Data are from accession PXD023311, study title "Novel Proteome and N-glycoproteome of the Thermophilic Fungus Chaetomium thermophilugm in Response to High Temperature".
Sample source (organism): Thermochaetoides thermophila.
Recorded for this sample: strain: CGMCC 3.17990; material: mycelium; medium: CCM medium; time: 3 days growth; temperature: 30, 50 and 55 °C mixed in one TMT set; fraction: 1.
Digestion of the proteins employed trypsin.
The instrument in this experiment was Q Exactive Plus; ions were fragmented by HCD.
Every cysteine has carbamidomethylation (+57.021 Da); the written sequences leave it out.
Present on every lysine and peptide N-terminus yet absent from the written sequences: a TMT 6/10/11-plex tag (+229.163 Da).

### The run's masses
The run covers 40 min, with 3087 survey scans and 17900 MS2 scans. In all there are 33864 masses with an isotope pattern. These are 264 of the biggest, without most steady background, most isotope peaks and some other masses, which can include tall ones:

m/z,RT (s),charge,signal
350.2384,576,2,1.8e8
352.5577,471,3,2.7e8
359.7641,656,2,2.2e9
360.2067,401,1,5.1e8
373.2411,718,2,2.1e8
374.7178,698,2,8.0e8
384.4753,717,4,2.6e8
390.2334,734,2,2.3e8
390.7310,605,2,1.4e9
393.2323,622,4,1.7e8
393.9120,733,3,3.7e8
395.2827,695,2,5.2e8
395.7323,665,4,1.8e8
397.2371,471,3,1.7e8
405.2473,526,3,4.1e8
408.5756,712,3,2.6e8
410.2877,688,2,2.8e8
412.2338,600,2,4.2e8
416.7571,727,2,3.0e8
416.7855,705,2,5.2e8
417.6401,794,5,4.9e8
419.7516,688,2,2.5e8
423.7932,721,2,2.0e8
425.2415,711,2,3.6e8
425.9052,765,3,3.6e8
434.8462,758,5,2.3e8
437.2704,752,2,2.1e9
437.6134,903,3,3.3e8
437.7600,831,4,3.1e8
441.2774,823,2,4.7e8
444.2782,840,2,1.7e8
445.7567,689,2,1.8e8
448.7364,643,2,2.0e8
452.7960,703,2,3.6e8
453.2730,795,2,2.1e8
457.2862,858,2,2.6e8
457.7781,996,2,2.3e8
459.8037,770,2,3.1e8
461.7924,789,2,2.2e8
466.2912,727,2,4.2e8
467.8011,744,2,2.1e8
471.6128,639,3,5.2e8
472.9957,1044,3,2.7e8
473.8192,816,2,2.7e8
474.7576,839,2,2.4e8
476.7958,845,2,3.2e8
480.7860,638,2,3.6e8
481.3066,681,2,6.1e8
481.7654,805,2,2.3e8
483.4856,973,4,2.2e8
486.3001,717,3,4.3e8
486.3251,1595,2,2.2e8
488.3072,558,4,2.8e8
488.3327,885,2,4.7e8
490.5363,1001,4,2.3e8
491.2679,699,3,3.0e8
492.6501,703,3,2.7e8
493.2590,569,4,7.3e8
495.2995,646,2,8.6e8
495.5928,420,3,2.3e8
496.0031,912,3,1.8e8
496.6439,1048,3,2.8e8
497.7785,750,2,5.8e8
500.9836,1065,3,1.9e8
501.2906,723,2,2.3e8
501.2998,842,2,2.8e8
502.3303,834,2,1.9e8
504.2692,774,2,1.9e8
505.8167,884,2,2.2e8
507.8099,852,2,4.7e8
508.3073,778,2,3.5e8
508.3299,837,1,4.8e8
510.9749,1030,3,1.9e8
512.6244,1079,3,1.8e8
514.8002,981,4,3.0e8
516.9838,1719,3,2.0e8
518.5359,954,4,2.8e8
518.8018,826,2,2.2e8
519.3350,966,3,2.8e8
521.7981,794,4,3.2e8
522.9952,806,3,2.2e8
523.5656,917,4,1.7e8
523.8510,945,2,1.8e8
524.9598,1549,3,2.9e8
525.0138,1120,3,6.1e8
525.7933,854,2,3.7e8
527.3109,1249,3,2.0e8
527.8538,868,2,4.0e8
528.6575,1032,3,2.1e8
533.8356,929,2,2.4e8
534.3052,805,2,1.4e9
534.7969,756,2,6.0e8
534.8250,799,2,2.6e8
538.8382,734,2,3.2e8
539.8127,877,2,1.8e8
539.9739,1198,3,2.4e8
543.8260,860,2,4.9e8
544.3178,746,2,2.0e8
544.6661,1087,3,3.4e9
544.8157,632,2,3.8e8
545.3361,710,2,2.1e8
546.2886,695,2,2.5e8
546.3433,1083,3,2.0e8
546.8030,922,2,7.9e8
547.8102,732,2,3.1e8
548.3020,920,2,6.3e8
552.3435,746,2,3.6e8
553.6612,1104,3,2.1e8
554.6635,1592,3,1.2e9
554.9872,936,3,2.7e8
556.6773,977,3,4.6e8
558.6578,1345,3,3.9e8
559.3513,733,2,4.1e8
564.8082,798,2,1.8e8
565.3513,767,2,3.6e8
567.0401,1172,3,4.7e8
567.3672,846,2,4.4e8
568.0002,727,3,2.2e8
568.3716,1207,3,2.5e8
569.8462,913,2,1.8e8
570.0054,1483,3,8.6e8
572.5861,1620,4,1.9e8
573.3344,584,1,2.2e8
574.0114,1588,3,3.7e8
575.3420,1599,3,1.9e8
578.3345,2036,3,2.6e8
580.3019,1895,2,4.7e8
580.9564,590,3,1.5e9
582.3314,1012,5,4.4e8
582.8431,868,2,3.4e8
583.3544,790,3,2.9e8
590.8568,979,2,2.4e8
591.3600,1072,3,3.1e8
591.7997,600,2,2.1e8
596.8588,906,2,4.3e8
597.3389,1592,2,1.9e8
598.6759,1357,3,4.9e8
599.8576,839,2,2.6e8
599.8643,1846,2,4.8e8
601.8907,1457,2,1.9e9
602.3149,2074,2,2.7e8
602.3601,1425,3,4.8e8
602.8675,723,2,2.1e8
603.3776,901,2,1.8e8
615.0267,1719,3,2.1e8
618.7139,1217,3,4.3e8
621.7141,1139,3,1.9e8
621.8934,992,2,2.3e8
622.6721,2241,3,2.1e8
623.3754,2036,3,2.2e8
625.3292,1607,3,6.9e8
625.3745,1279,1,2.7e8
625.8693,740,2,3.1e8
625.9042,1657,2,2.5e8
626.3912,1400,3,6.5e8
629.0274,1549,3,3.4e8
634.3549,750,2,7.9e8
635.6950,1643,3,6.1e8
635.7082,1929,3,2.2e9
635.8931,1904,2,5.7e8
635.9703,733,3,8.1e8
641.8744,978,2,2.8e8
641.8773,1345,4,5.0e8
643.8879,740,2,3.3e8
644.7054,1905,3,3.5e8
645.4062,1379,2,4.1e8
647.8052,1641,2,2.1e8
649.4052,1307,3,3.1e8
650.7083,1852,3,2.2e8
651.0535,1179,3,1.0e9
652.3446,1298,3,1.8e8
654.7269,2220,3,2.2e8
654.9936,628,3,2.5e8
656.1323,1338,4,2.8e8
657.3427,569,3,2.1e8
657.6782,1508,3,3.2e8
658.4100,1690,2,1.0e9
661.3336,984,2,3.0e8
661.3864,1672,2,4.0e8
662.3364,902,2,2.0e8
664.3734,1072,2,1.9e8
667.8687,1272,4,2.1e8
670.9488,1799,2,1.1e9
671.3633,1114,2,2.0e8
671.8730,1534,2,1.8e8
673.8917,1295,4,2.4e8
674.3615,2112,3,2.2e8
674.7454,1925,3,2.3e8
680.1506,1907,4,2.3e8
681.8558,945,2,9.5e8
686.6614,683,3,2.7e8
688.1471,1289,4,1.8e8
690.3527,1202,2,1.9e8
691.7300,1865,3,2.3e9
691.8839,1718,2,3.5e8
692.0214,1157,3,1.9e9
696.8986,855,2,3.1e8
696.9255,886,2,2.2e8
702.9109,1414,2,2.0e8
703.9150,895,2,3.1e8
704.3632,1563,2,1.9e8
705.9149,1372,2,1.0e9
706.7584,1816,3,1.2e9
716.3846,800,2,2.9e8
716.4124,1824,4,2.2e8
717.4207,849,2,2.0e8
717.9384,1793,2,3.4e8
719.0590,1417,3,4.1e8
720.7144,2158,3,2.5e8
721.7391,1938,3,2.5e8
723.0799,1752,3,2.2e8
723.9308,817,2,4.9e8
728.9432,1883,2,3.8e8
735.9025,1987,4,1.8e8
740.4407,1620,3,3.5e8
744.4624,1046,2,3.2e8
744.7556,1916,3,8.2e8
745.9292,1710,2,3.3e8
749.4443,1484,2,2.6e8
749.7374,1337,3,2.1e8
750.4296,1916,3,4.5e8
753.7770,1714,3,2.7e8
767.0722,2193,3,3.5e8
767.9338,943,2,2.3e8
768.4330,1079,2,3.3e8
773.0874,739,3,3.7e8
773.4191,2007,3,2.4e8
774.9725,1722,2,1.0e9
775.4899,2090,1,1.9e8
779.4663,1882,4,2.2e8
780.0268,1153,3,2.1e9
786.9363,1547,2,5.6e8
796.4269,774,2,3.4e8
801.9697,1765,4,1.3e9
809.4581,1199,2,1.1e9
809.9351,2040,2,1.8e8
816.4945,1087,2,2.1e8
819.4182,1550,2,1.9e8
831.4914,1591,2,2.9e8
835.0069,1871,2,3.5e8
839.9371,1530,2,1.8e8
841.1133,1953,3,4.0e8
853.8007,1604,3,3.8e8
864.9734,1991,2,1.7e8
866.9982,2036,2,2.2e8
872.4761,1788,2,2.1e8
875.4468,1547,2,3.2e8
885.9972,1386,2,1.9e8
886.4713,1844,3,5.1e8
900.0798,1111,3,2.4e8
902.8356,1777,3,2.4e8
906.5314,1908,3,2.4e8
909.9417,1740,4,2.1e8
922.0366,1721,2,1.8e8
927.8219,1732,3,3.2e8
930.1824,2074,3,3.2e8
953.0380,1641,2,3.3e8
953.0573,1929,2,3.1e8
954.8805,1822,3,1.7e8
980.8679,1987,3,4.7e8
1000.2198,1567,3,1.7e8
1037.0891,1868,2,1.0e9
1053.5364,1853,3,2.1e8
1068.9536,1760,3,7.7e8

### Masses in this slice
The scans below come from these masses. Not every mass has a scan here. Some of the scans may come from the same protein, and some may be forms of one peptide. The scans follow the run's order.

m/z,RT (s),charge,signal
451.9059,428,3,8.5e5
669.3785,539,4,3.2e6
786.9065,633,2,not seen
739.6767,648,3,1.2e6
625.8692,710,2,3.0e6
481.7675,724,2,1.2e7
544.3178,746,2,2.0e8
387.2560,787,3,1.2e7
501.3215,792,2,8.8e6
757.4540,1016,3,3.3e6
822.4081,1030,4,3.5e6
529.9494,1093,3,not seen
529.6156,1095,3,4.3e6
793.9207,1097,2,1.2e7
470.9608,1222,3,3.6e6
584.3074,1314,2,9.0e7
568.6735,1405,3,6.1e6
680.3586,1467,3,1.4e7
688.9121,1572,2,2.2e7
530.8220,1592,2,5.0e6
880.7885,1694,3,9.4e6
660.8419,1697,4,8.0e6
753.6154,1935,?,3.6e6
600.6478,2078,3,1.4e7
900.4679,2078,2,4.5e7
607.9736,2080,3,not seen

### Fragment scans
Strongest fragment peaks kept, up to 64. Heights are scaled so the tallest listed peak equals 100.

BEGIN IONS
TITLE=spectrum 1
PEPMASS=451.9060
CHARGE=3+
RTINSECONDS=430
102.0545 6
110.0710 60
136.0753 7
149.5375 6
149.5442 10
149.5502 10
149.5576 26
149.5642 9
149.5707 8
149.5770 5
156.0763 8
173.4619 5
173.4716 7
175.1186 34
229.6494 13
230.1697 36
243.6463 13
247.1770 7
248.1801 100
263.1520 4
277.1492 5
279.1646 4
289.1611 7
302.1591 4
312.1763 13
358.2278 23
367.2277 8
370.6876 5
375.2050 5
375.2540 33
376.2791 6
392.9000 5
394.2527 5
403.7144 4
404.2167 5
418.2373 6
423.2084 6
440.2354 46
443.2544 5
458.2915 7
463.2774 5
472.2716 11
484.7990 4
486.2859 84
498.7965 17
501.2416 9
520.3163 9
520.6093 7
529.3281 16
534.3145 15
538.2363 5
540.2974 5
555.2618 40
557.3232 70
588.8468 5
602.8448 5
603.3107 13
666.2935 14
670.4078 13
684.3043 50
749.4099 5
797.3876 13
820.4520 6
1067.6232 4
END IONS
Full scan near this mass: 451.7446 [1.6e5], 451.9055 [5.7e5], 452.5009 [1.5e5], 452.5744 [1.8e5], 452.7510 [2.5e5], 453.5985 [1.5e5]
Peak labels: {"y_1 +R": 175.1186, "y_2 +H": 312.1763, "y_3 +Q": 440.2354, "y_4 +N(deam)": 555.2618, "y_5 +E": 684.3043, "y_6 +L": 797.3876, "b_1 +Q": 358.2278, "b_2 +Q": 486.2859, "b_3 +A": 557.3232, "b_4 +L": 670.4078, "y_3-NH3": 423.2084, "y_4-NH3": 538.2363, "y_5-H2O": 666.2935, "b_3-NH3": 540.2974, "a_2": 458.2915, "a_3": 529.3281, "imm(E)": 102.0545, "imm(H)": 110.0710, "whole tag": 230.1697}
Likeliest peptide: QQALEN(deam)QHR [confident, 99%]
Protein: t-SNARE coiled-coil homology domain-containing protein (CTHT_0060980, G0SF67, Chaetomium thermophilum)

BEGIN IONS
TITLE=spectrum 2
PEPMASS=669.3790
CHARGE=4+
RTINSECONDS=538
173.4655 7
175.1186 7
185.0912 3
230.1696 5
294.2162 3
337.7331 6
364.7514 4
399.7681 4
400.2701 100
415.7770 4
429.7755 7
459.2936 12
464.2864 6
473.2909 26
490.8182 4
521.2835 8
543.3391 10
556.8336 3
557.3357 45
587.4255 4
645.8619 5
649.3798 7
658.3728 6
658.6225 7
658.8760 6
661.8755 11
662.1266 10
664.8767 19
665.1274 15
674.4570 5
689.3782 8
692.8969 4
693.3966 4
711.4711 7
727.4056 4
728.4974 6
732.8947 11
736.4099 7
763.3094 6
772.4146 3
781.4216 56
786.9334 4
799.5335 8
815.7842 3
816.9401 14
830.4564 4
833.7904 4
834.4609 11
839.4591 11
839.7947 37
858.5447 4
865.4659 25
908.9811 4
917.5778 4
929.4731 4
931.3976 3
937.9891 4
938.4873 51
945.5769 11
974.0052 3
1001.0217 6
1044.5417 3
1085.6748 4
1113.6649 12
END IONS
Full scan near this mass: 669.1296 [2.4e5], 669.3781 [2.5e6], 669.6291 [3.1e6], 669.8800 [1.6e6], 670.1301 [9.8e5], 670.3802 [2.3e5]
Peak labels: no ion series assigned
Likeliest peptide: unknown

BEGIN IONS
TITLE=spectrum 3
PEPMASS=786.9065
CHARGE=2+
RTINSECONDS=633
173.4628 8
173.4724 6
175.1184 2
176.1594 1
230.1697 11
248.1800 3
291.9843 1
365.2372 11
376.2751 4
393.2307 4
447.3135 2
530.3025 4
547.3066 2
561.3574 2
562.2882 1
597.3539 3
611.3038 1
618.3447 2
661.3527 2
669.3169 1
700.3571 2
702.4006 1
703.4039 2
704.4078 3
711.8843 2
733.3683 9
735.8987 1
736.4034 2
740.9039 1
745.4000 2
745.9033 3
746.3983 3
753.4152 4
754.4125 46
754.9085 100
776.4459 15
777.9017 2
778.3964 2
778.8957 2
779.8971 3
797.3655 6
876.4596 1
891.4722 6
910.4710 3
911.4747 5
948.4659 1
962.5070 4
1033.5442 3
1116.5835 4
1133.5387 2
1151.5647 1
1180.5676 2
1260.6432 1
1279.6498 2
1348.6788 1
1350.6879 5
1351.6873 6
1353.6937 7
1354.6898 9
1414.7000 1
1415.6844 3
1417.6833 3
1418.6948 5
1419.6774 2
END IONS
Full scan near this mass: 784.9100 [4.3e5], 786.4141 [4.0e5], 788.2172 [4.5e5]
Peak labels: {"y_1 +K": 376.2751, "y_2 +A": 447.3135, "y_3 +N": 561.3574, "y_5 +SQ": 776.4459, "y_6 +N(deam)": 891.4722, "y_7 +A": 962.5070, "y_8 +A": 1033.5442, "y_9 +M(ox)": 1180.5676, "b_1 +Y": 393.2307, "b_3 +M(ox)A": 611.3038, "b_5 +AN(deam)": 797.3655, "y_9-CH4SO": 1116.5835, "b_3-CH4SO": 547.3066, "b_4-CH4SO": 618.3447, "b_5-CH4SO": 733.3683, "b_7-CH4SO": 948.4659, "b_9-CH4SO": 1133.5387, "a_1": 365.2372, "parent-CH4SO 2+": 754.9085, "parent-H2O 2+": 777.9017, "parent-NH3 2+": 778.3964, "whole tag": 230.1697, "parent-NH3 2+ M+1": 778.8957}
Likeliest peptide: YM(ox)AAN(deam)SQNAK [confident, 99%]
Protein: S-methyl-5'-thioadenosine phosphorylase (CTHT_0044080, G0S904, Chaetomium thermophilum)

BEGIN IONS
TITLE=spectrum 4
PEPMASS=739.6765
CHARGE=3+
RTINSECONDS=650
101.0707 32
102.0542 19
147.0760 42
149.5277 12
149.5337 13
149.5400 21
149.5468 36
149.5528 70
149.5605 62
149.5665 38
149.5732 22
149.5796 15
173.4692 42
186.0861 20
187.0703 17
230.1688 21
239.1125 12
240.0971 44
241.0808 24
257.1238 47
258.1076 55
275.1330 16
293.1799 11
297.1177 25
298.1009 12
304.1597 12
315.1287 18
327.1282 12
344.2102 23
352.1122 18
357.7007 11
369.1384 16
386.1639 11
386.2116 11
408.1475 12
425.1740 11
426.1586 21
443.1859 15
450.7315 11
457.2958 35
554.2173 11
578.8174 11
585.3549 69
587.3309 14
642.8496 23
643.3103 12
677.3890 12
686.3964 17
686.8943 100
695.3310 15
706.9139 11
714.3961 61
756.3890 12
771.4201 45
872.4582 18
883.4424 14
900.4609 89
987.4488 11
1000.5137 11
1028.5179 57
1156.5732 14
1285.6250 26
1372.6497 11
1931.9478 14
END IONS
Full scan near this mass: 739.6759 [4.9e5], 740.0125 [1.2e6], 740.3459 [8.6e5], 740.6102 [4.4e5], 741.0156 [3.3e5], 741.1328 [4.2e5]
Peak labels: {"y_1 +Q": 147.0760, "y_2 +Q": 275.1330, "b_1 +N": 344.2102, "b_2 +I": 457.2958, "b_3 +Q": 585.3549, "b_4 +E": 714.3961, "b_5 +G": 771.4201, "b_6 +E": 900.4609, "b_7 +Q": 1028.5179, "b_8 +Q": 1156.5732, "b_9 +E": 1285.6250, "b_10 +S": 1372.6497, "y_2-H2O": 257.1238, "y_2-NH3": 258.1076, "y_3-NH3": 386.1639, "y_4-NH3": 443.1859, "b_6-NH3": 883.4424, "a_4": 686.3964, "int(QEG-H2O)": 297.1177, "int(QEG)": 315.1287, "imm(Q)": 101.0707, "imm(E)": 102.0542, "whole tag": 230.1688}
Likeliest peptide: NIQEGEQQESQQEGQQQ [confident, 99%]
Protein: Single-stranded DNA-binding protein (CTHT_0025560, G0S604, Chaetomium thermophilum)

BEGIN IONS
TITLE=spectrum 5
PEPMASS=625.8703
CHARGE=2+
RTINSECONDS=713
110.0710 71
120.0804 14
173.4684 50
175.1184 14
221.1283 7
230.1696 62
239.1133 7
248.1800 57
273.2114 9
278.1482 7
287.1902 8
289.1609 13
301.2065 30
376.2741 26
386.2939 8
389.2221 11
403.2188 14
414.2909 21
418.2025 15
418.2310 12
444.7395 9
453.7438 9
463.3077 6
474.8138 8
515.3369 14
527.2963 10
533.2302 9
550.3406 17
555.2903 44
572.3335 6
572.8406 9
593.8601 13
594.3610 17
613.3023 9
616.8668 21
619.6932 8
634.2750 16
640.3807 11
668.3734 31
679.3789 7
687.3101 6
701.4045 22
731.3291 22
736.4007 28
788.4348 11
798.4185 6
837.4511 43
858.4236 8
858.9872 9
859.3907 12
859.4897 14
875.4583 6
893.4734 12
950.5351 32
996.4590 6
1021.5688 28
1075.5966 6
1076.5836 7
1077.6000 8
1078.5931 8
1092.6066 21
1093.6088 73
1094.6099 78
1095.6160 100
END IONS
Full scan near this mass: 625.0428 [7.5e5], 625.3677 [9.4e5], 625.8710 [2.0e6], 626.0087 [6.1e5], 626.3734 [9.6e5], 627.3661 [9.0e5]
Peak labels: {"y_1 +K": 376.2741, "y_2 +S": 463.3077, "y_3 +S": 550.3406, "y_4 +E": 679.3789, "y_5 +G": 736.4007, "y_6 +T": 837.4511, "y_7 +L": 950.5351, "b_1 +A": 301.2065, "b_2 +L": 414.2909, "b_3 +T": 515.3369, "b_5 +GE": 701.4045, "b_6 +S": 788.4348, "b_7 +S": 875.4583, "a_1": 273.2114, "a_2": 386.2939, "parent-H2O 2+": 616.8668, "whole tag": 230.1696}
Likeliest peptide: ALTGESSK [confident, 99%]
Protein: DUF3824 domain-containing protein (CTHT_0009960, G0S0G7, Chaetomium thermophilum)

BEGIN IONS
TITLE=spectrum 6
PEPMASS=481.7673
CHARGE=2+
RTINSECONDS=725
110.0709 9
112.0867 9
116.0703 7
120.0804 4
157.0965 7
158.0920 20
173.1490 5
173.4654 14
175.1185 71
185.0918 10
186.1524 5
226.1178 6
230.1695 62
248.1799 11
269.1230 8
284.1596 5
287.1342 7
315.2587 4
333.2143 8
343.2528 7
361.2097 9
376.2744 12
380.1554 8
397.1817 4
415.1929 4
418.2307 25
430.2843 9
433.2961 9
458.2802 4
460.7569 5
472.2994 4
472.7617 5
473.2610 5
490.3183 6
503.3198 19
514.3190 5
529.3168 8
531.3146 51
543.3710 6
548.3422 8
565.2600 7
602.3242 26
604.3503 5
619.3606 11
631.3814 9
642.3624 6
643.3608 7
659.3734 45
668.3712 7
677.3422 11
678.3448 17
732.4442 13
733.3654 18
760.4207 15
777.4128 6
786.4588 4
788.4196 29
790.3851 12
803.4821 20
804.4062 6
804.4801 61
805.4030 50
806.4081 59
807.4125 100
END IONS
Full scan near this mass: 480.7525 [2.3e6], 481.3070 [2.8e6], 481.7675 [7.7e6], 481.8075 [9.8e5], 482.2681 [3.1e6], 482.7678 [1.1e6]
Peak labels: no ion series assigned
Likeliest peptide: no confident match

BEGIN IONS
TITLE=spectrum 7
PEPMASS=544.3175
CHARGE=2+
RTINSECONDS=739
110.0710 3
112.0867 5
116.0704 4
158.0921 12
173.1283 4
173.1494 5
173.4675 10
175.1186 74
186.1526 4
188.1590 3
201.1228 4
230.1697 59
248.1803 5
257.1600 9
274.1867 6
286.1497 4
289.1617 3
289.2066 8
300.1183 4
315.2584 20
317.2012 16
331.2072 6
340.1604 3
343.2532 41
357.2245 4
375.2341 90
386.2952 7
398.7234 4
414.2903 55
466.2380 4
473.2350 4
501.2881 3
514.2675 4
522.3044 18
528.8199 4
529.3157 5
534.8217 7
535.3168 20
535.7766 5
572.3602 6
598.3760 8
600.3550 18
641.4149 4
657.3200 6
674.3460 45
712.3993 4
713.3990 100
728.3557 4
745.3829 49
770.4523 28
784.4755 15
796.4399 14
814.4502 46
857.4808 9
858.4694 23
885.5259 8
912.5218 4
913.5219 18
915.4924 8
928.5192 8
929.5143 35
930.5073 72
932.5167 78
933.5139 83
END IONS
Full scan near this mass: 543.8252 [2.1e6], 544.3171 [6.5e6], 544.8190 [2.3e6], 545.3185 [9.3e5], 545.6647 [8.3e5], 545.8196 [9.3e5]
Peak labels: {"y_1 +R": 175.1186, "y_2 +V": 274.1867, "y_3 +T": 375.2341, "y_6 +PSD": 674.3460, "y_7 +A": 745.3829, "b_1 +L": 343.2532, "b_2 +A": 414.2903, "b_4 +PS": 598.3760, "b_5 +D": 713.3990, "b_6 +T": 814.4502, "b_7 +V": 913.5219, "y_1-NH3": 158.0921, "y_2-NH3": 257.1600, "y_3-H2O": 357.2245, "y_4-NH3": 473.2350, "y_6-NH3": 657.3200, "y_7-NH3": 728.3557, "b_6-H2O": 796.4399, "a_1": 315.2584, "a_2": 386.2952, "a_7": 885.5259, "parent-H2O 2+": 535.3168, "int(TV-CO)": 173.1283, "int(TV)": 201.1228, "int(PSD)": 300.1183, "imm(R-NH3)": 112.0867, "whole tag": 230.1697}
Likeliest peptide: LAPSDTVR [confident, 99%]
Protein: 3-hydroxyisobutyrate dehydrogenase (CTHT_0036890, G0S7M8, Chaetomium thermophilum)

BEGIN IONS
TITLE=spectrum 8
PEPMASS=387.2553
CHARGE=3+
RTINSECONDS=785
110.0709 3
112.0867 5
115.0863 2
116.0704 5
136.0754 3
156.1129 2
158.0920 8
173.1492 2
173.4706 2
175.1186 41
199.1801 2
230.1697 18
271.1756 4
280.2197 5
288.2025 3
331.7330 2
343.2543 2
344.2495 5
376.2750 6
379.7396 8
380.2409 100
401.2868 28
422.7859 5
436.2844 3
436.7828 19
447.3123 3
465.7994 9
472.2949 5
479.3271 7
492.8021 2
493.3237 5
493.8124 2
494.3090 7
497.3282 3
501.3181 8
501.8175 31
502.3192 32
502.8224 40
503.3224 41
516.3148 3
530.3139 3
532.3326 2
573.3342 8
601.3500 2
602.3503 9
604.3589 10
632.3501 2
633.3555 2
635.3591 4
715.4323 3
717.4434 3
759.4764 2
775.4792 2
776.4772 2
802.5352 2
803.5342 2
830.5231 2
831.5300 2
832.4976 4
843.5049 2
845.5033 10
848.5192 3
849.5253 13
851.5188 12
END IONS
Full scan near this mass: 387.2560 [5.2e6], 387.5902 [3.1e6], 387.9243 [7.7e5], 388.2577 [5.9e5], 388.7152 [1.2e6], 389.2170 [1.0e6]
Peak labels: {"y_1 +R": 175.1186, "y_2 +L": 288.2025, "y_3 +L": 401.2868, "b_4": 759.4764, "b_4 2+": 380.2409, "b_5 2+ +L": 436.7828, "b_6 2+ +L": 493.3237, "y_1-NH3": 158.0920, "y_2-NH3": 271.1756, "imm(R-NH3)": 112.0867, "imm(Y)": 136.0754, "whole tag": 230.1697}
Likeliest peptide: RLYPLLR [tentative, 60%]
Protein: Mannosyl-oligosaccharide glucosidase (CTHT_0061620, G0SFD1, Chaetomium thermophilum), if the peptide is right

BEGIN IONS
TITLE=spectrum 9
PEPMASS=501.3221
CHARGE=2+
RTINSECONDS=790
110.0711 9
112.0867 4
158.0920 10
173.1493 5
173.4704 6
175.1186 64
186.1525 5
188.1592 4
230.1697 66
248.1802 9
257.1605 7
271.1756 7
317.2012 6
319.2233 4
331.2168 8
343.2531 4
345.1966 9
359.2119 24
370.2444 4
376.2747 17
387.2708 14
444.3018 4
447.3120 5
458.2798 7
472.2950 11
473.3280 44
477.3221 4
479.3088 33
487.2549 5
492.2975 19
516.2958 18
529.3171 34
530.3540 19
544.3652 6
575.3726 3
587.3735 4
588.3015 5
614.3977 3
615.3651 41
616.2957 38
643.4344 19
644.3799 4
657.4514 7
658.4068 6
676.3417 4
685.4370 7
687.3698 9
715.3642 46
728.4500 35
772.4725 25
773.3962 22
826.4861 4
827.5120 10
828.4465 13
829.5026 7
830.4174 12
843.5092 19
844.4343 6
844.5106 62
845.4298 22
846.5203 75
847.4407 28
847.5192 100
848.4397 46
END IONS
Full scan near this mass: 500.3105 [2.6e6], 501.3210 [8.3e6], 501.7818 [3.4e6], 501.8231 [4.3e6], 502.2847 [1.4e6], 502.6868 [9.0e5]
Peak labels: {"y_1 +R": 175.1186, "y_3 +LV": 387.2708, "y_6 +GAV": 614.3977, "y_7 +A": 685.4370, "b_1 +S": 317.2012, "b_4 +AGA": 516.2958, "b_5 +V": 615.3651, "b_6 +L": 728.4500, "b_7 +V": 827.5120, "y_1-NH3": 158.0920, "y_2-NH3": 257.1605, "y_3-NH3": 370.2444, "a_5": 587.3735, "imm(R-NH3)": 112.0867, "whole tag": 230.1697}
Likeliest peptide: SAGAVLVR [fairly confident, 90%]
Protein: Isoleucine--tRNA ligase, mitochondrial (CTHT_0073700, G0SHX4, Chaetomium thermophilum)

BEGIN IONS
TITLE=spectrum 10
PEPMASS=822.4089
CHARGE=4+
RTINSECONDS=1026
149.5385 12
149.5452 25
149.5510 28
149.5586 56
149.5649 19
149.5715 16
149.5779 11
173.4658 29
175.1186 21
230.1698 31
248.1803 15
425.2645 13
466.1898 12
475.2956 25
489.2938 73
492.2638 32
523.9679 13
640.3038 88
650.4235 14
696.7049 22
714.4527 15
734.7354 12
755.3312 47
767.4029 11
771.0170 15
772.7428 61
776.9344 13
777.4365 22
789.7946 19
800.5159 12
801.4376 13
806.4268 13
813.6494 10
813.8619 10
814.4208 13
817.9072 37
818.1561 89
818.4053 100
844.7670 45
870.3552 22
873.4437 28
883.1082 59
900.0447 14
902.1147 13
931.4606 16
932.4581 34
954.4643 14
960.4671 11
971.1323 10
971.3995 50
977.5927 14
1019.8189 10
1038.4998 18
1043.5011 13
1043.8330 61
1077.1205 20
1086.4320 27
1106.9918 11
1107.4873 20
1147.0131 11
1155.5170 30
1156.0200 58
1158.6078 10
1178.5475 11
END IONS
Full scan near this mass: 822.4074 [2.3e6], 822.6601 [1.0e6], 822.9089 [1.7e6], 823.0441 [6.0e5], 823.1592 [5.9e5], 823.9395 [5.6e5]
Peak labels: {"y_1 +R": 175.1186, "y_6": 640.3038, "y_7 +D": 755.3312, "y_8 +D": 870.3552, "y_9 +T": 971.3995, "y_10 +D": 1086.4320, "y_21 2+": 1106.9918, "y_22 2+ +P": 1155.5170, "y_24 3+ +KQ": 932.4581, "b_2 +FD": 492.2638, "b_3 2+ +K": 425.2645, "b_4 2+ +Q": 489.2938, "b_9 3+": 523.9679, "b_15 3+": 696.7049, "b_17 2+ +LD": 1158.6078, "b_17 3+": 772.7428, "b_18 3+ +T": 806.4268, "b_19 3+ +D": 844.7670, "b_20 3+ +D": 883.1082, "b_21 3+ +G": 902.1147, "y_22-NH3 2+": 1147.0131, "b_9-NH3 2+": 776.9344, "parent-H2O 4+": 817.9072, "parent-NH3 4+": 818.1561, "whole tag": 230.1698, "b_9-NH3 2+ M+1": 777.4365, "parent-NH3 4+ M+1": 818.4053, "y_21 2+ M+1": 1107.4873, "y_22 2+ M+1": 1156.0200}
Likeliest peptide: FDKQPPNQRPGGYGSLDTDDGSSFSR [confident, 99%]
Protein: t-SNARE coiled-coil homology domain-containing protein (CTHT_0060980, G0SF67, Chaetomium thermophilum)

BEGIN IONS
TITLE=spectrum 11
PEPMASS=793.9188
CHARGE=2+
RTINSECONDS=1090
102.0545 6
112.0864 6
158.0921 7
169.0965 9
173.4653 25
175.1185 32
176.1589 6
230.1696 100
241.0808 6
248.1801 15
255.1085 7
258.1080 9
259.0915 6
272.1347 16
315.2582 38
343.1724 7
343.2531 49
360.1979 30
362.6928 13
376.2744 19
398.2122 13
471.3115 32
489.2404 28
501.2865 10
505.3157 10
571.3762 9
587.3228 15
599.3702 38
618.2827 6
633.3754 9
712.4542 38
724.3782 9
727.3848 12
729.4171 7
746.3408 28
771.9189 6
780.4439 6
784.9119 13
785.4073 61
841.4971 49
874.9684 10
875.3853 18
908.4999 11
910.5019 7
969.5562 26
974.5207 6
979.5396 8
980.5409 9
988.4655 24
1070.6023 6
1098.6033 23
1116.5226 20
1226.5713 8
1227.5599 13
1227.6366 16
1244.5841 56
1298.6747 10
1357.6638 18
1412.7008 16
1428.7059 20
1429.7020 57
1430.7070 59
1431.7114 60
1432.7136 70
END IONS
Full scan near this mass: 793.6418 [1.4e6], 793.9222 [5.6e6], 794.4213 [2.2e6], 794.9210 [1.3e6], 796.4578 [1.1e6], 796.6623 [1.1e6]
Peak labels: {"y_1 +R": 175.1185, "y_3 +AN": 360.1979, "y_4 +E": 489.2404, "y_5 +E": 618.2827, "y_6 +Q": 746.3408, "y_7 +E": 875.3853, "y_8 +L": 988.4655, "y_9 +Q": 1116.5226, "y_10 +Q": 1244.5841, "b_1 +I": 343.2531, "b_2 +Q": 471.3115, "b_3 +Q": 599.3702, "b_4 +L": 712.4542, "b_5 +E": 841.4971, "b_6 +Q": 969.5562, "b_7 +E": 1098.6033, "b_8 +E": 1227.6366, "b_9 +A": 1298.6747, "y_1-NH3": 158.0921, "y_2-NH3": 272.1347, "y_3-NH3": 343.1724, "y_10-H2O": 1226.5713, "y_10-NH3": 1227.5599, "a_1": 315.2582, "a_3": 571.3762, "a_7": 1070.6023, "parent-H2O 2+": 784.9119, "parent-NH3 2+": 785.4073, "int(EE-H2O)": 241.0808, "int(EQ)": 258.1080, "int(EE)": 259.0915, "imm(E)": 102.0545, "imm(R-NH3)": 112.0864, "whole tag": 230.1696}
Likeliest peptide: IQQLEQEEANR [confident, 99%]
Protein: Putative GATA zinc finger protein (CTHT_0039030, G0S3V6, Chaetomium thermophilum)

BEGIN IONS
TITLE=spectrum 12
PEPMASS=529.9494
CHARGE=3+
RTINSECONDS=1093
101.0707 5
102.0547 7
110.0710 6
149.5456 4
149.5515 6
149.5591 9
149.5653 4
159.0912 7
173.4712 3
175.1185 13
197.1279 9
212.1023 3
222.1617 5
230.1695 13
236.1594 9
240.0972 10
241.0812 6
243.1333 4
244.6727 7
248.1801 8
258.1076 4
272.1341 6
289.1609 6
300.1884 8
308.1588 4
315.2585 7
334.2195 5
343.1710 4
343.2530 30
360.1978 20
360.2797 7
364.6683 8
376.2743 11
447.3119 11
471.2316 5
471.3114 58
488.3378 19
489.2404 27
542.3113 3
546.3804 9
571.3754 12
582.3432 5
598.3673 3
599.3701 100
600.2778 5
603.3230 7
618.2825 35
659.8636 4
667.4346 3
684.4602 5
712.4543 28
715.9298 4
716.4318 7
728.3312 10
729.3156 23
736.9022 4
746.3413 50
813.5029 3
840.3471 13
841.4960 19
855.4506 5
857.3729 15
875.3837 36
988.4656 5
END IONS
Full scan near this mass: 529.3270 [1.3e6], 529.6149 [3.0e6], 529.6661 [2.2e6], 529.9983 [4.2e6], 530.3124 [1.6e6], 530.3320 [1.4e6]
Peak labels: {"y_1 +R": 175.1185, "y_2 +N": 289.1609, "y_3 +A": 360.1978, "y_4 +E": 489.2404, "y_5 +E": 618.2825, "y_6 +Q": 746.3413, "y_7 +E": 875.3837, "y_8 +L": 988.4656, "b_1 +I": 343.2530, "b_2 +Q": 471.3114, "b_3 +Q": 599.3701, "b_4 +L": 712.4543, "b_5 +E": 841.4960, "y_2-NH3": 272.1341, "y_3-NH3": 343.1710, "y_4-H2O": 471.2316, "y_5-H2O": 600.2778, "y_6-H2O": 728.3312, "y_6-NH3": 729.3156, "y_6-H2O 2+": 364.6683, "y_7-H2O": 857.3729, "b_3-NH3": 582.3432, "a_1": 315.2585, "a_3": 571.3754, "a_4": 684.4602, "a_5": 813.5029, "int(EQ-H2O)": 240.0972, "int(LE)": 243.1333, "int(EQ)": 258.1076, "imm(Q)": 101.0707, "imm(E)": 102.0547, "whole tag": 230.1695}
Likeliest peptide: IQQLEQEEANR via the M+1 peak [confident, 99%]
Protein: Putative GATA zinc finger protein (CTHT_0039030, G0S3V6, Chaetomium thermophilum)

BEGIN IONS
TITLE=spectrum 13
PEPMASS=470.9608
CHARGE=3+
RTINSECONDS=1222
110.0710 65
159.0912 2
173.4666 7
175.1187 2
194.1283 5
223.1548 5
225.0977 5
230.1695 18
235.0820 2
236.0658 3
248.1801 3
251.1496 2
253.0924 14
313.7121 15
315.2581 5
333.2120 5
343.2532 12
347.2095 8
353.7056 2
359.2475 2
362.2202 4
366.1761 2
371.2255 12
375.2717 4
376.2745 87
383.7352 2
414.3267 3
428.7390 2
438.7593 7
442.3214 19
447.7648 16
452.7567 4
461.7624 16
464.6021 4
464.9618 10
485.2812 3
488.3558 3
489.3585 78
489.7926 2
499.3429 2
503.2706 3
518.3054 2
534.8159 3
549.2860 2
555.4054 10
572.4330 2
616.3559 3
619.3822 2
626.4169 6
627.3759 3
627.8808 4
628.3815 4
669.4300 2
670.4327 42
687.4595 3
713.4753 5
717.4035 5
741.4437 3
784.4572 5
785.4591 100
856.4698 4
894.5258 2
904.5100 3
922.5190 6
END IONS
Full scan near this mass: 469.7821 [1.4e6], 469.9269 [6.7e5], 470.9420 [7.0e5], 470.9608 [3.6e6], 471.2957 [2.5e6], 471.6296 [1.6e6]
Peak labels: {"y_1 +K": 376.2745, "y_2 +I": 489.3585, "y_3 +H": 626.4169, "y_3 2+": 313.7121, "y_4 +D": 741.4437, "y_4 2+": 371.2255, "y_5 +D": 856.4698, "y_5 2+": 428.7390, "y_6 2+ +L": 485.2812, "y_7 2+ +V": 534.8159, "b_1 +L": 343.2532, "b_2 +V": 442.3214, "b_3 +L": 555.4054, "b_4 +D": 670.4327, "b_5 +D": 785.4591, "b_6 +H": 922.5190, "b_6 2+": 461.7624, "b_7 2+ +I": 518.3054, "y_1-NH3": 359.2475, "y_4-H2O 2+": 362.2202, "b_6-H2O": 904.5100, "b_6-H2O 2+": 452.7567, "a_1": 315.2581, "a_2": 414.3267, "a_6": 894.5258, "parent-H2O 3+": 464.9618, "int(HI-CO)": 223.1548, "int(DH-CO)": 225.0977, "int(HI)": 251.1496, "int(DH)": 253.0924, "int(DHI)": 366.1761, "imm(H)": 110.0710, "whole tag": 230.1695}
Likeliest peptide: LVLDDHIK [confident, 99%]
Protein: Peroxisomal ATPase PEX6 (CTHT_0057860, G0SCN5, Chaetomium thermophilum)

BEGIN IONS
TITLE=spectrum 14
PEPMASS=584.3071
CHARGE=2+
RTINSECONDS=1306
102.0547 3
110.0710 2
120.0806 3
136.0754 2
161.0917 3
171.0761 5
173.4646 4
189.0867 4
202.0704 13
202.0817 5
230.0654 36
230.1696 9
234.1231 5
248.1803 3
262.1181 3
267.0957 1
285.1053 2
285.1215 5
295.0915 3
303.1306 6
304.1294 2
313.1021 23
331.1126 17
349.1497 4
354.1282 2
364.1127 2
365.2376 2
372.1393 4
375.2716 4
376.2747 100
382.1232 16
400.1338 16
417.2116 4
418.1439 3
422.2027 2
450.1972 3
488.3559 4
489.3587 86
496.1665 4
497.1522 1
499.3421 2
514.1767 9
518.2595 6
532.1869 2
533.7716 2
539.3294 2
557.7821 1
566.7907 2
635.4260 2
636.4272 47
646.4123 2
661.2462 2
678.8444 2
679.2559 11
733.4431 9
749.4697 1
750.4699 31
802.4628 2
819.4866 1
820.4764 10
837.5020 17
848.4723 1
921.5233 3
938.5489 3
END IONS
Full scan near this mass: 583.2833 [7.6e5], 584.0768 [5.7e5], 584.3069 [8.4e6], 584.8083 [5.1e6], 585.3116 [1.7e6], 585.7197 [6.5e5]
Peak labels: no ion series assigned
Likeliest peptide: unknown

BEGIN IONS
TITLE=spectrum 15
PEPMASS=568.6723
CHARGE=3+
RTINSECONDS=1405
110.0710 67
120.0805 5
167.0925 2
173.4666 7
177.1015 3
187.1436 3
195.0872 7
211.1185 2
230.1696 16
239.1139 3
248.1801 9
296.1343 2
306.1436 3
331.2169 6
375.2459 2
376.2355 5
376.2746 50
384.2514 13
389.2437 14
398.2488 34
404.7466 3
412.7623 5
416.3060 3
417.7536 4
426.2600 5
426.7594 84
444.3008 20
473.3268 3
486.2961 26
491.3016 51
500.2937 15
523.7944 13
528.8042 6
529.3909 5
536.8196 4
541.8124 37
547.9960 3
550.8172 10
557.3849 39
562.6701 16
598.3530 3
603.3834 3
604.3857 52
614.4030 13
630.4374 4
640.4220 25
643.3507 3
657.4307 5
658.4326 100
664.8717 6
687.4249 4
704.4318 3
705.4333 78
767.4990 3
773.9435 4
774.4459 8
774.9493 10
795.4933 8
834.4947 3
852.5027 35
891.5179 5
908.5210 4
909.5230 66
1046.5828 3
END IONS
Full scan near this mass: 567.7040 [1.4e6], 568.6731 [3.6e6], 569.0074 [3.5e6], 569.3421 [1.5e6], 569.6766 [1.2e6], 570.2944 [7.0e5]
Peak labels: {"y_1 +K": 376.2746, "y_2 +D": 491.3016, "y_3 +L": 604.3857, "y_4 +T": 705.4333, "y_6 +GF": 909.5230, "y_7 +H": 1046.5828, "y_7 2+": 523.7944, "b_1 +T": 331.2169, "b_2 +L": 444.3008, "b_3 +I": 557.3849, "b_4 +T": 658.4326, "b_5 +H": 795.4933, "b_5 2+": 398.2488, "b_6 2+ +G": 426.7594, "b_7 2+ +F": 500.2937, "b_8 2+ +T": 550.8172, "b_10 2+ +LD": 664.8717, "y_4-H2O": 687.4249, "y_6-H2O": 891.5179, "b_4-H2O": 640.4220, "b_5-H2O 2+": 389.2437, "b_6-H2O": 834.4947, "b_6-H2O 2+": 417.7536, "b_8-H2O 2+": 541.8124, "b_9-H2O 2+": 598.3530, "a_2": 416.3060, "a_3": 529.3909, "a_4": 630.4374, "a_5": 767.4990, "parent-H2O 3+": 562.6701, "parent 2+": 852.5027, "int(HG-CO)": 167.0925, "int(HG)": 195.0872, "int(TH-CO)": 211.1185, "int(TH)": 239.1139, "int(THG)": 296.1343, "int(GFT)": 306.1436, "imm(H)": 110.0710, "imm(F)": 120.0805, "whole tag": 230.1696}
Likeliest peptide: TLITHGFTLDK [confident, 99%]
Protein: Isoleucine--tRNA ligase, mitochondrial (CTHT_0073700, G0SHX4, Chaetomium thermophilum)

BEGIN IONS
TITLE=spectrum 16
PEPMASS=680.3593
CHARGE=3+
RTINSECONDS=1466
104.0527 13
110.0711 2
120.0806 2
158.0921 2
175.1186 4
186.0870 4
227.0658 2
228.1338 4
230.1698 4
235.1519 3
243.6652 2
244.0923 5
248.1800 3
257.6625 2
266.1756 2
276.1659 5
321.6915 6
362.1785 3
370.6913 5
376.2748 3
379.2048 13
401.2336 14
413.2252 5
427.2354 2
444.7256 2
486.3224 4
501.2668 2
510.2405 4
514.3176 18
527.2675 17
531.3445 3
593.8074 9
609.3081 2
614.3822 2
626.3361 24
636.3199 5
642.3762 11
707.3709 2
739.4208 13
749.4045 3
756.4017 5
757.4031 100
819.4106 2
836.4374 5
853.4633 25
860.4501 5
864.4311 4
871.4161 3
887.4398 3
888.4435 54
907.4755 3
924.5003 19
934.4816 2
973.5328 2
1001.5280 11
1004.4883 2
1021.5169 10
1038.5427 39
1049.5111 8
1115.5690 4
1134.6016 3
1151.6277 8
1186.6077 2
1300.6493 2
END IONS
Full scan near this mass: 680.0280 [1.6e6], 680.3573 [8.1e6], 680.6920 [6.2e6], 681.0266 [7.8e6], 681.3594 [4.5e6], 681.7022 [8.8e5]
Peak labels: {"y_1 +R": 175.1186, "y_2 +T": 276.1659, "y_3 +H": 413.2252, "y_4 +N": 527.2675, "y_5 +V": 626.3361, "y_6 +L": 739.4208, "y_7 +N": 853.4633, "y_7 2+": 427.2354, "y_8 +A": 924.5003, "y_9 +N": 1038.5427, "y_10 +I": 1151.6277, "b_2 +GN": 401.2336, "b_3 +L": 514.3176, "b_4 +Q": 642.3762, "b_5 +D": 757.4031, "b_6 +M": 888.4435, "b_7 +I": 1001.5280, "b_8 +N": 1115.5690, "b_9 +A": 1186.6077, "b_10 +N": 1300.6493, "y_1-NH3": 158.0921, "y_4-NH3": 510.2405, "y_5-NH3": 609.3081, "y_7-NH3": 836.4374, "y_8-NH3": 907.4755, "y_9-NH3": 1021.5169, "y_10-NH3": 1134.6016, "b_6-NH3": 871.4161, "a_3": 486.3224, "a_4": 614.3822, "a_6": 860.4501, "a_7": 973.5328, "int(NA)": 186.0870, "int(NL)": 228.1338, "int(QD)": 244.0923, "imm(M)": 104.0527, "imm(H)": 110.0711, "whole tag": 230.1698}
Likeliest peptide: GNLQDMINANLVNHTR [confident, 99%]
Protein: non-specific serine/threonine protein kinase (CTHT_0053150, G0SDV7, Chaetomium thermophilum)

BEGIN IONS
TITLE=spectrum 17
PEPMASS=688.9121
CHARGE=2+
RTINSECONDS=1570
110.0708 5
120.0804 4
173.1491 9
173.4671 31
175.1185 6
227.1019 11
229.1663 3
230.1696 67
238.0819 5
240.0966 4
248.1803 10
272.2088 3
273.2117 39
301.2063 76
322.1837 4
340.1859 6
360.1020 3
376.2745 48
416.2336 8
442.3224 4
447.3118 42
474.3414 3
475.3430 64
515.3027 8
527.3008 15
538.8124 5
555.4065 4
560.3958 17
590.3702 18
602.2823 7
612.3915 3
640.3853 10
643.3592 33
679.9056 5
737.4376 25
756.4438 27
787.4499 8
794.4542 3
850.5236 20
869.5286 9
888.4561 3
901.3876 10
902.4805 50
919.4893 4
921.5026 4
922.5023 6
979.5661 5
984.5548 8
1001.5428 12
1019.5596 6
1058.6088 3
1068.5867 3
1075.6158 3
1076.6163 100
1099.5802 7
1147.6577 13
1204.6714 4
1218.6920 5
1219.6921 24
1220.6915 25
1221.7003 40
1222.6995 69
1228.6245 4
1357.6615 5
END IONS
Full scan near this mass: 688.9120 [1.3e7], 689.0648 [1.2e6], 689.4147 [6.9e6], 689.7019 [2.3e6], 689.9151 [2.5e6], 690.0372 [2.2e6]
Peak labels: {"y_1 +K": 376.2745, "y_2 +V": 475.3430, "y_3 +D": 590.3702, "y_4 +F": 737.4376, "y_5 +L": 850.5236, "y_6 +E": 979.5661, "y_7 +P": 1076.6163, "y_7 2+": 538.8124, "b_1 +A": 301.2063, "b_3 +PE": 527.3008, "b_4 +L": 640.3853, "b_5 +F": 787.4499, "b_6 +D": 902.4805, "b_7 +V": 1001.5428, "y_7-H2O": 1058.6088, "a_1": 273.2117, "a_4": 612.3915, "parent-H2O 2+": 679.9056, "int(PE)": 227.1019, "int(PEL)": 340.1859, "int(PELFD)": 602.2823, "imm(F)": 120.0804, "whole tag": 230.1696}
Likeliest peptide: APELFDVK [confident, 99%]
Protein: non-specific serine/threonine protein kinase (CTHT_0053150, G0SDV7, Chaetomium thermophilum)

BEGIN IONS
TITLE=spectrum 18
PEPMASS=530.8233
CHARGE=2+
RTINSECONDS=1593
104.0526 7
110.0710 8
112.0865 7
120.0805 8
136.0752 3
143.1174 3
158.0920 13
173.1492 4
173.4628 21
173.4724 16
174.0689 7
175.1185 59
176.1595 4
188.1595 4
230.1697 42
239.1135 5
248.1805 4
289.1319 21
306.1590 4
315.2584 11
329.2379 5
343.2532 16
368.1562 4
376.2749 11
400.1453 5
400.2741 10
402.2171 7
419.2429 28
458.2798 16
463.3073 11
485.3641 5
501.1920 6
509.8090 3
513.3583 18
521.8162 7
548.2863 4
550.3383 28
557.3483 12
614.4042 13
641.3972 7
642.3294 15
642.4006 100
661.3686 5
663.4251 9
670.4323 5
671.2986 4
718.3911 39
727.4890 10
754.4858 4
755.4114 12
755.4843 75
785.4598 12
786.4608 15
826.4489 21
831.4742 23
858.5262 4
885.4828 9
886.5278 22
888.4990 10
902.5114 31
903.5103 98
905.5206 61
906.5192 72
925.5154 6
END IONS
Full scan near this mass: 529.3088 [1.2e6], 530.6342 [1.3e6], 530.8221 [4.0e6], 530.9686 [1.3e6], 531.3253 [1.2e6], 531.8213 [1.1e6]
Peak labels: {"y_1 +R": 175.1185, "y_2 +M": 306.1590, "y_3 +L": 419.2429, "y_4 +E": 548.2863, "y_5 +L": 661.3686, "y_6 +G": 718.3911, "b_1 +L": 343.2532, "b_2 +G": 400.2741, "b_3 +L": 513.3583, "b_4 +E": 642.4006, "b_5 +L": 755.4843, "b_6 +M": 886.5278, "y_1-NH3": 158.0920, "y_2-NH3": 289.1319, "y_3-NH3": 402.2171, "a_1": 315.2584, "a_3": 485.3641, "a_4": 614.4042, "a_5": 727.4890, "a_6": 858.5262, "parent-H2O 2+": 521.8162, "imm(M)": 104.0526, "imm(R-NH3)": 112.0865, "whole tag": 230.1697}
Likeliest peptide: LGLELMR [confident, 99%]
Protein: DUF3500 domain-containing protein (CTHT_0059850, G0SEV6, Chaetomium thermophilum)

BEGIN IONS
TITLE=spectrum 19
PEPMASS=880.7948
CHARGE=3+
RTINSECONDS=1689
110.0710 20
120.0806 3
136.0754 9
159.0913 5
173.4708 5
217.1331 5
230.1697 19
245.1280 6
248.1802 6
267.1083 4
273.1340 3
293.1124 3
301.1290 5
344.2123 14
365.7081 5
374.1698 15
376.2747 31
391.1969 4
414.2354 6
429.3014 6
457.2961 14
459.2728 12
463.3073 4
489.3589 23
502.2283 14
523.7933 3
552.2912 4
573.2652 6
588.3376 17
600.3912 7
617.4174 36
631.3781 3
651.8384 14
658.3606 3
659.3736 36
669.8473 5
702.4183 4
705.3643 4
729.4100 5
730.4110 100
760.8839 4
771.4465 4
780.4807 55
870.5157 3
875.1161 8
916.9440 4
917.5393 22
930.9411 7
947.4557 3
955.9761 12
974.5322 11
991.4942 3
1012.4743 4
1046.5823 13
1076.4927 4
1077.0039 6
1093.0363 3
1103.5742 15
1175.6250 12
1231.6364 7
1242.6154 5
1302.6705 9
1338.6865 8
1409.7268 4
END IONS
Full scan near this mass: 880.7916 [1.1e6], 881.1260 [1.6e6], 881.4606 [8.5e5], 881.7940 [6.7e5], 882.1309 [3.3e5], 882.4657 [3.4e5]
Peak labels: {"y_1 +K": 376.2747, "y_2 +L": 489.3589, "y_3 +Q": 617.4174, "y_4 +Y": 780.4807, "y_5 +H": 917.5393, "y_5 2+": 459.2728, "y_6 +E": 1046.5823, "y_6 2+": 523.7933, "y_7 +E": 1175.6250, "y_8 +Y": 1338.6865, "y_8 2+": 669.8473, "y_9 +A": 1409.7268, "y_9 2+": 705.3643, "y_13 2+": 955.9761, "y_14 2+ +A": 991.4942, "b_1 +N": 344.2123, "b_2 +I": 457.2961, "b_3 +M": 588.3376, "b_4 +A": 659.3736, "b_5 +A": 730.4110, "b_7 +PF": 974.5322, "b_8 +E": 1103.5742, "b_9 +Q": 1231.6364, "b_10 +A": 1302.6705, "b_14 2+": 930.9411, "b_15 2+ +Y": 1012.4743, "b_16 2+ +Q": 1076.4927, "y_3-NH3": 600.3912, "y_10-NH3 2+": 760.8839, "y_13-NH3 2+": 947.4557, "a_2": 429.3014, "a_4": 631.3781, "a_5": 702.4183, "parent-NH3 3+": 875.1161, "int(PF-CO)": 217.1331, "int(PF)": 245.1280, "int(EH)": 267.1083, "int(HY-CO)": 273.1340, "int(YE)": 293.1124, "int(HY)": 301.1290, "int(PFE)": 374.1698, "int(PFEQ)": 502.2283, "int(PFEQA)": 573.2652, "imm(H)": 110.0710, "imm(F)": 120.0806, "imm(Y)": 136.0754, "whole tag": 230.1697, "b_16 2+ M+1": 1077.0039}
Likeliest peptide: NIMAAPFEQAYEEHYQLK [fairly confident, 90%]
Protein: Arp2/3 complex 34 kDa subunit (CTHT_0003440, G0RZM0, Chaetomium thermophilum)

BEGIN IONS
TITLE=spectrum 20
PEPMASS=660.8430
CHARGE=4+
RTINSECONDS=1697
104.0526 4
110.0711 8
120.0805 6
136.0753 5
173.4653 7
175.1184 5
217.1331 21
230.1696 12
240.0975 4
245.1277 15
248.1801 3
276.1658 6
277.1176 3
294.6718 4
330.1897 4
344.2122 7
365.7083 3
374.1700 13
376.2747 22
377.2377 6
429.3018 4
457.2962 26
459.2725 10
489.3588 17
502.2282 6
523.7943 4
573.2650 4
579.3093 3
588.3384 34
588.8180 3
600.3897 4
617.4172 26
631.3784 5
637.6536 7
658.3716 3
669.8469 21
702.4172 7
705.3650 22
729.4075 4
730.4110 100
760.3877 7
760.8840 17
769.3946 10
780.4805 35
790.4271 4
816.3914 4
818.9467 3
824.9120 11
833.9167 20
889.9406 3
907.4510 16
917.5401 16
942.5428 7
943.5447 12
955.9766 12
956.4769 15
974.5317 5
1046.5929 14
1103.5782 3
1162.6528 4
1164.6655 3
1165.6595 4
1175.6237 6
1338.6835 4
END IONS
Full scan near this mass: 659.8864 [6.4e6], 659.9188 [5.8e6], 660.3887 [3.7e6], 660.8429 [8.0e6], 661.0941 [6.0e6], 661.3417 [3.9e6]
The same neutral mass as scan 19, at another charge and at about the same time. Shared peaks include that scan's y_5, y_5 2+, y_6 2+, y_7, y_8, y_8 2+, y_9 2+ and y_13 2+.
Peak labels: {"y_1 +K": 376.2747, "y_2 +L": 489.3588, "y_3 +Q": 617.4172, "y_4 +Y": 780.4805, "y_5 +H": 917.5401, "y_5 2+": 459.2725, "y_6 2+ +E": 523.7943, "y_7 +E": 1175.6237, "y_8 +Y": 1338.6835, "y_8 2+": 669.8469, "y_9 2+ +A": 705.3650, "y_10 2+ +Q": 769.3946, "y_11 2+ +E": 833.9167, "y_12 2+ +F": 907.4510, "y_13 2+ +P": 955.9766, "y_13 3+": 637.6536, "b_1 +N": 344.2122, "b_2 +I": 457.2962, "b_3 +M": 588.3384, "b_5 +AA": 730.4110, "b_7 +PF": 974.5317, "b_8 +E": 1103.5782, "y_3-NH3": 600.3897, "y_7-H2O 2+": 579.3093, "y_10-H2O 2+": 760.3877, "y_10-NH3 2+": 760.8840, "y_11-H2O 2+": 824.9120, "a_2": 429.3018, "a_5": 702.4172, "int(PF-CO)": 217.1331, "int(PF)": 245.1277, "int(FE)": 277.1176, "int(PFE)": 374.1700, "int(PFEQ)": 502.2282, "int(PFEQA)": 573.2650, "imm(M)": 104.0526, "imm(H)": 110.0711, "imm(F)": 120.0805, "imm(Y)": 136.0753, "whole tag": 230.1696, "y_13 2+ M+1": 956.4769}
Likeliest peptide: NIMAAPFEQAYEEHYQLK [confident, 99%]
Protein: Arp2/3 complex 34 kDa subunit (CTHT_0003440, G0RZM0, Chaetomium thermophilum)

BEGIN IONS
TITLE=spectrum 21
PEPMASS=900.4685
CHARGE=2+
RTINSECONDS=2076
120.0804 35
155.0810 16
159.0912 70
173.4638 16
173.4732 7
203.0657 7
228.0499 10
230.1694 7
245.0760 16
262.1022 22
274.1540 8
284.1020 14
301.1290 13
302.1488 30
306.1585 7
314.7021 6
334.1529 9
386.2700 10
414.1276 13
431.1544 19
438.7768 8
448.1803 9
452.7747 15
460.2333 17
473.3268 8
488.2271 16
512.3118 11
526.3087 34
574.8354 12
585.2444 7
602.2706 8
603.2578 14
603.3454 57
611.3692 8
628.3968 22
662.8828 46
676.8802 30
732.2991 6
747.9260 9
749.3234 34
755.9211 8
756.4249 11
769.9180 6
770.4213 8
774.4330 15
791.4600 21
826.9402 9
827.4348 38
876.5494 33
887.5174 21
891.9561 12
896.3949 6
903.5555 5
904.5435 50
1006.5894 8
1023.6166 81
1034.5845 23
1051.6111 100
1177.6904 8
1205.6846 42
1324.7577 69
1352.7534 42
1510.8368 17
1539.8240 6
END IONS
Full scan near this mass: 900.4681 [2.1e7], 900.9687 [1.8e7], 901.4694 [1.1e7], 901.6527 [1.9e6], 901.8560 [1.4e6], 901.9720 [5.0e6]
Peak labels: {"y_2 +NE": 262.1022, "y_3 +W": 448.1803, "y_6 +PGF": 749.3234, "y_7 +F": 896.3949, "b_1 +R": 386.2700, "b_3 +IE": 628.3968, "b_4 +Y": 791.4600, "b_5 +L": 904.5435, "b_6 +F": 1051.6111, "b_6 2+": 526.3087, "b_7 2+ +P": 574.8354, "b_8 +G": 1205.6846, "b_8 2+": 603.3454, "b_9 +F": 1352.7534, "b_9 2+": 676.8802, "b_10 2+ +W": 769.9180, "b_11 2+ +N": 826.9402, "y_2-NH3": 245.0760, "y_3-NH3": 431.1544, "y_6-NH3": 732.2991, "b_3-NH3": 611.3692, "b_4-NH3": 774.4330, "b_5-NH3": 887.5174, "b_6-NH3": 1034.5845, "a_5": 876.5494, "a_6": 1023.6166, "a_8": 1177.6904, "a_9": 1324.7577, "parent-NH3 2+": 891.9561, "int(PG)": 155.0810, "int(WN)": 301.1290, "int(FPG)": 302.1488, "int(FW-CO)": 306.1585, "int(FW)": 334.1529, "int(PGFW)": 488.2271, "int(PGFWN)": 602.2706, "imm(F)": 120.0804, "imm(W)": 159.0912, "whole tag": 230.1694, "b_10 2+ M+1": 770.4213}
Likeliest peptide: RIEYLFPGFWNE [confident, 99%]
Protein: S-methyl-5'-thioadenosine phosphorylase (CTHT_0044080, G0S904, Chaetomium thermophilum)

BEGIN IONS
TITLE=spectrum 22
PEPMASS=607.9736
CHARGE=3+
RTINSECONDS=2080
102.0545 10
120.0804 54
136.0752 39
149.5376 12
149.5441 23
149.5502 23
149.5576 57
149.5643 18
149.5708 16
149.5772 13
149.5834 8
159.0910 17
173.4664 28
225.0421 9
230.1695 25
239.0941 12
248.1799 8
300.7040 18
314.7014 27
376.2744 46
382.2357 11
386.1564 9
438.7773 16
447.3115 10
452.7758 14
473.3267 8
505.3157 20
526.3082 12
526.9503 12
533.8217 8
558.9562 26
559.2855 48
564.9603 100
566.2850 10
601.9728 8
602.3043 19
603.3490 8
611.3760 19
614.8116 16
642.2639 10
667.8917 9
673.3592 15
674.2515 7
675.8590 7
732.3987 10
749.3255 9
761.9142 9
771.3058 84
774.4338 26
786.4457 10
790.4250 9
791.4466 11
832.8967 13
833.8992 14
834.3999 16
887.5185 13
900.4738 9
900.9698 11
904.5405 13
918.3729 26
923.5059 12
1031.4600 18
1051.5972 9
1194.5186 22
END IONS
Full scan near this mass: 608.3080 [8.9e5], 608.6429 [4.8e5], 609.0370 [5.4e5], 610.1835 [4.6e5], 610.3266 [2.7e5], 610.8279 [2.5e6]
Against scan 21, this peptide measures about 21.98 Da heavier. The peaks in common include scan 21's b_5, b_6 2+ and b_8 2+. Moved by the same mass: that scan's y_6 to 771.3058, y_7 to 918.3729.
Peak labels: {"y_5": 674.2515, "y_6 +P": 771.3058, "y_7 +F": 918.3729, "y_8 +L": 1031.4600, "y_9 +Y": 1194.5186, "b_3 2+ +RIE": 314.7014, "b_5 +YL": 904.5405, "b_5 2+": 452.7758, "b_6 2+ +F": 526.3082, "b_8 2+ +PG": 603.3490, "b_3-NH3": 611.3760, "b_4-NH3": 774.4338, "b_5-NH3": 887.5185, "parent-H2O 3+": 601.9728, "parent-NH3 3+": 602.3043, "imm(E)": 102.0545, "imm(F)": 120.0804, "imm(Y)": 136.0752, "imm(W)": 159.0910, "whole tag": 230.1695}
Likeliest peptide: RIEYLFPGFWNE with a sodium ion in place of a proton (+21.982 Da); the site is not settled [fairly confident, 90%]
Protein: S-methyl-5'-thioadenosine phosphorylase (CTHT_0044080, G0S904, Chaetomium thermophilum)

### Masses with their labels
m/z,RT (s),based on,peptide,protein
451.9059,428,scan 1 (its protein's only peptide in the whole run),QQALEN(deam)QHR,t-SNARE coiled-coil homology domain-containing protein (G0SF67) (rests on one peptide)
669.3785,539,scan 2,no label,-
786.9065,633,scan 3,YM(ox)AAN(deam)SQNAK,S-methyl-5'-thioadenosine phosphorylase (G0S904)
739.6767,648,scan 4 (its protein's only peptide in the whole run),NIQEGEQQESQQEGQQQ,Single-stranded DNA-binding protein (G0S604) (rests on one peptide)
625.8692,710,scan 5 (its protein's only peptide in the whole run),ALTGESSK,DUF3824 domain-containing protein (G0S0G7) (rests on one peptide)
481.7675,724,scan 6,no label,-
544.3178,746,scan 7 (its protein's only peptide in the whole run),LAPSDTVR,3-hydroxyisobutyrate dehydrogenase (G0S7M8) (rests on one peptide)
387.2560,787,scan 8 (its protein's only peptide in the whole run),RLYPLLR (uncertain),"Mannosyl-oligosaccharide glucosidase (G0SFD1), if the peptide is right (rests on one peptide)"
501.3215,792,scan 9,SAGAVLVR,"Isoleucine--tRNA ligase, mitochondrial (G0SHX4)"
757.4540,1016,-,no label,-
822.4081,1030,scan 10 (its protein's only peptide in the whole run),FDKQPPNQRPGGYGSLDTDDGSSFSR,t-SNARE coiled-coil homology domain-containing protein (G0SF67) (rests on one peptide)
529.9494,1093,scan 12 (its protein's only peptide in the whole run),IQQLEQEEANR via the M+1 peak,Putative GATA zinc finger protein (G0S3V6) (rests on one peptide)
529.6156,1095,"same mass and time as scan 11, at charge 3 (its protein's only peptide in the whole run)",IQQLEQEEANR,Putative GATA zinc finger protein (G0S3V6) (rests on one peptide)
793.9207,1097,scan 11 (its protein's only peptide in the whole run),IQQLEQEEANR,Putative GATA zinc finger protein (G0S3V6) (rests on one peptide)
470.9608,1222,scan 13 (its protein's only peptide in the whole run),LVLDDHIK,Peroxisomal ATPase PEX6 (G0SCN5) (rests on one peptide)
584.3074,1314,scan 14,no label,-
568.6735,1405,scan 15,TLITHGFTLDK,"Isoleucine--tRNA ligase, mitochondrial (G0SHX4)"
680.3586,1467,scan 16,GNLQDMINANLVNHTR,non-specific serine/threonine protein kinase (G0SDV7)
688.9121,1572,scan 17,APELFDVK,non-specific serine/threonine protein kinase (G0SDV7)
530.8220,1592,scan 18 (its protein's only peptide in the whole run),LGLELMR,DUF3500 domain-containing protein (G0SEV6) (rests on one peptide)
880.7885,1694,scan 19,NIMAAPFEQAYEEHYQLK,Arp2/3 complex 34 kDa subunit (G0RZM0)
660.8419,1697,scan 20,NIMAAPFEQAYEEHYQLK,Arp2/3 complex 34 kDa subunit (G0RZM0)
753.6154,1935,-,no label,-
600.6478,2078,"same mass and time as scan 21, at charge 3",RIEYLFPGFWNE,S-methyl-5'-thioadenosine phosphorylase (G0S904)
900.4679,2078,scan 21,RIEYLFPGFWNE,S-methyl-5'-thioadenosine phosphorylase (G0S904)
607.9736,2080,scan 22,"RIEYLFPGFWNE plus a sodium ion in place of a proton (+21.982 Da), site not determined",S-methyl-5'-thioadenosine phosphorylase (G0S904)

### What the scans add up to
- Scans 1 and 10: 2 peptides of t-SNARE coiled-coil homology domain-containing protein (CTHT_0060980, G0SF67, Chaetomium thermophilum). These scans cover residues 99-124 and 284-292 of its 391 residues.
- Scans 3, 21 and 22: 2 peptides of S-methyl-5'-thioadenosine phosphorylase (CTHT_0044080, G0S904, Chaetomium thermophilum). These scans cover residues 240-249 and 297-308 of its 308 residues.
- Scans 9 and 15: 2 peptides of Isoleucine--tRNA ligase, mitochondrial (CTHT_0073700, G0SHX4, Chaetomium thermophilum). These scans cover residues 309-316 and 1010-1020 of its 1375 residues.
- Scans 16 and 17: 2 peptides of non-specific serine/threonine protein kinase (CTHT_0053150, G0SDV7, Chaetomium thermophilum). These scans cover residues 122-137 and 289-296 of its 421 residues.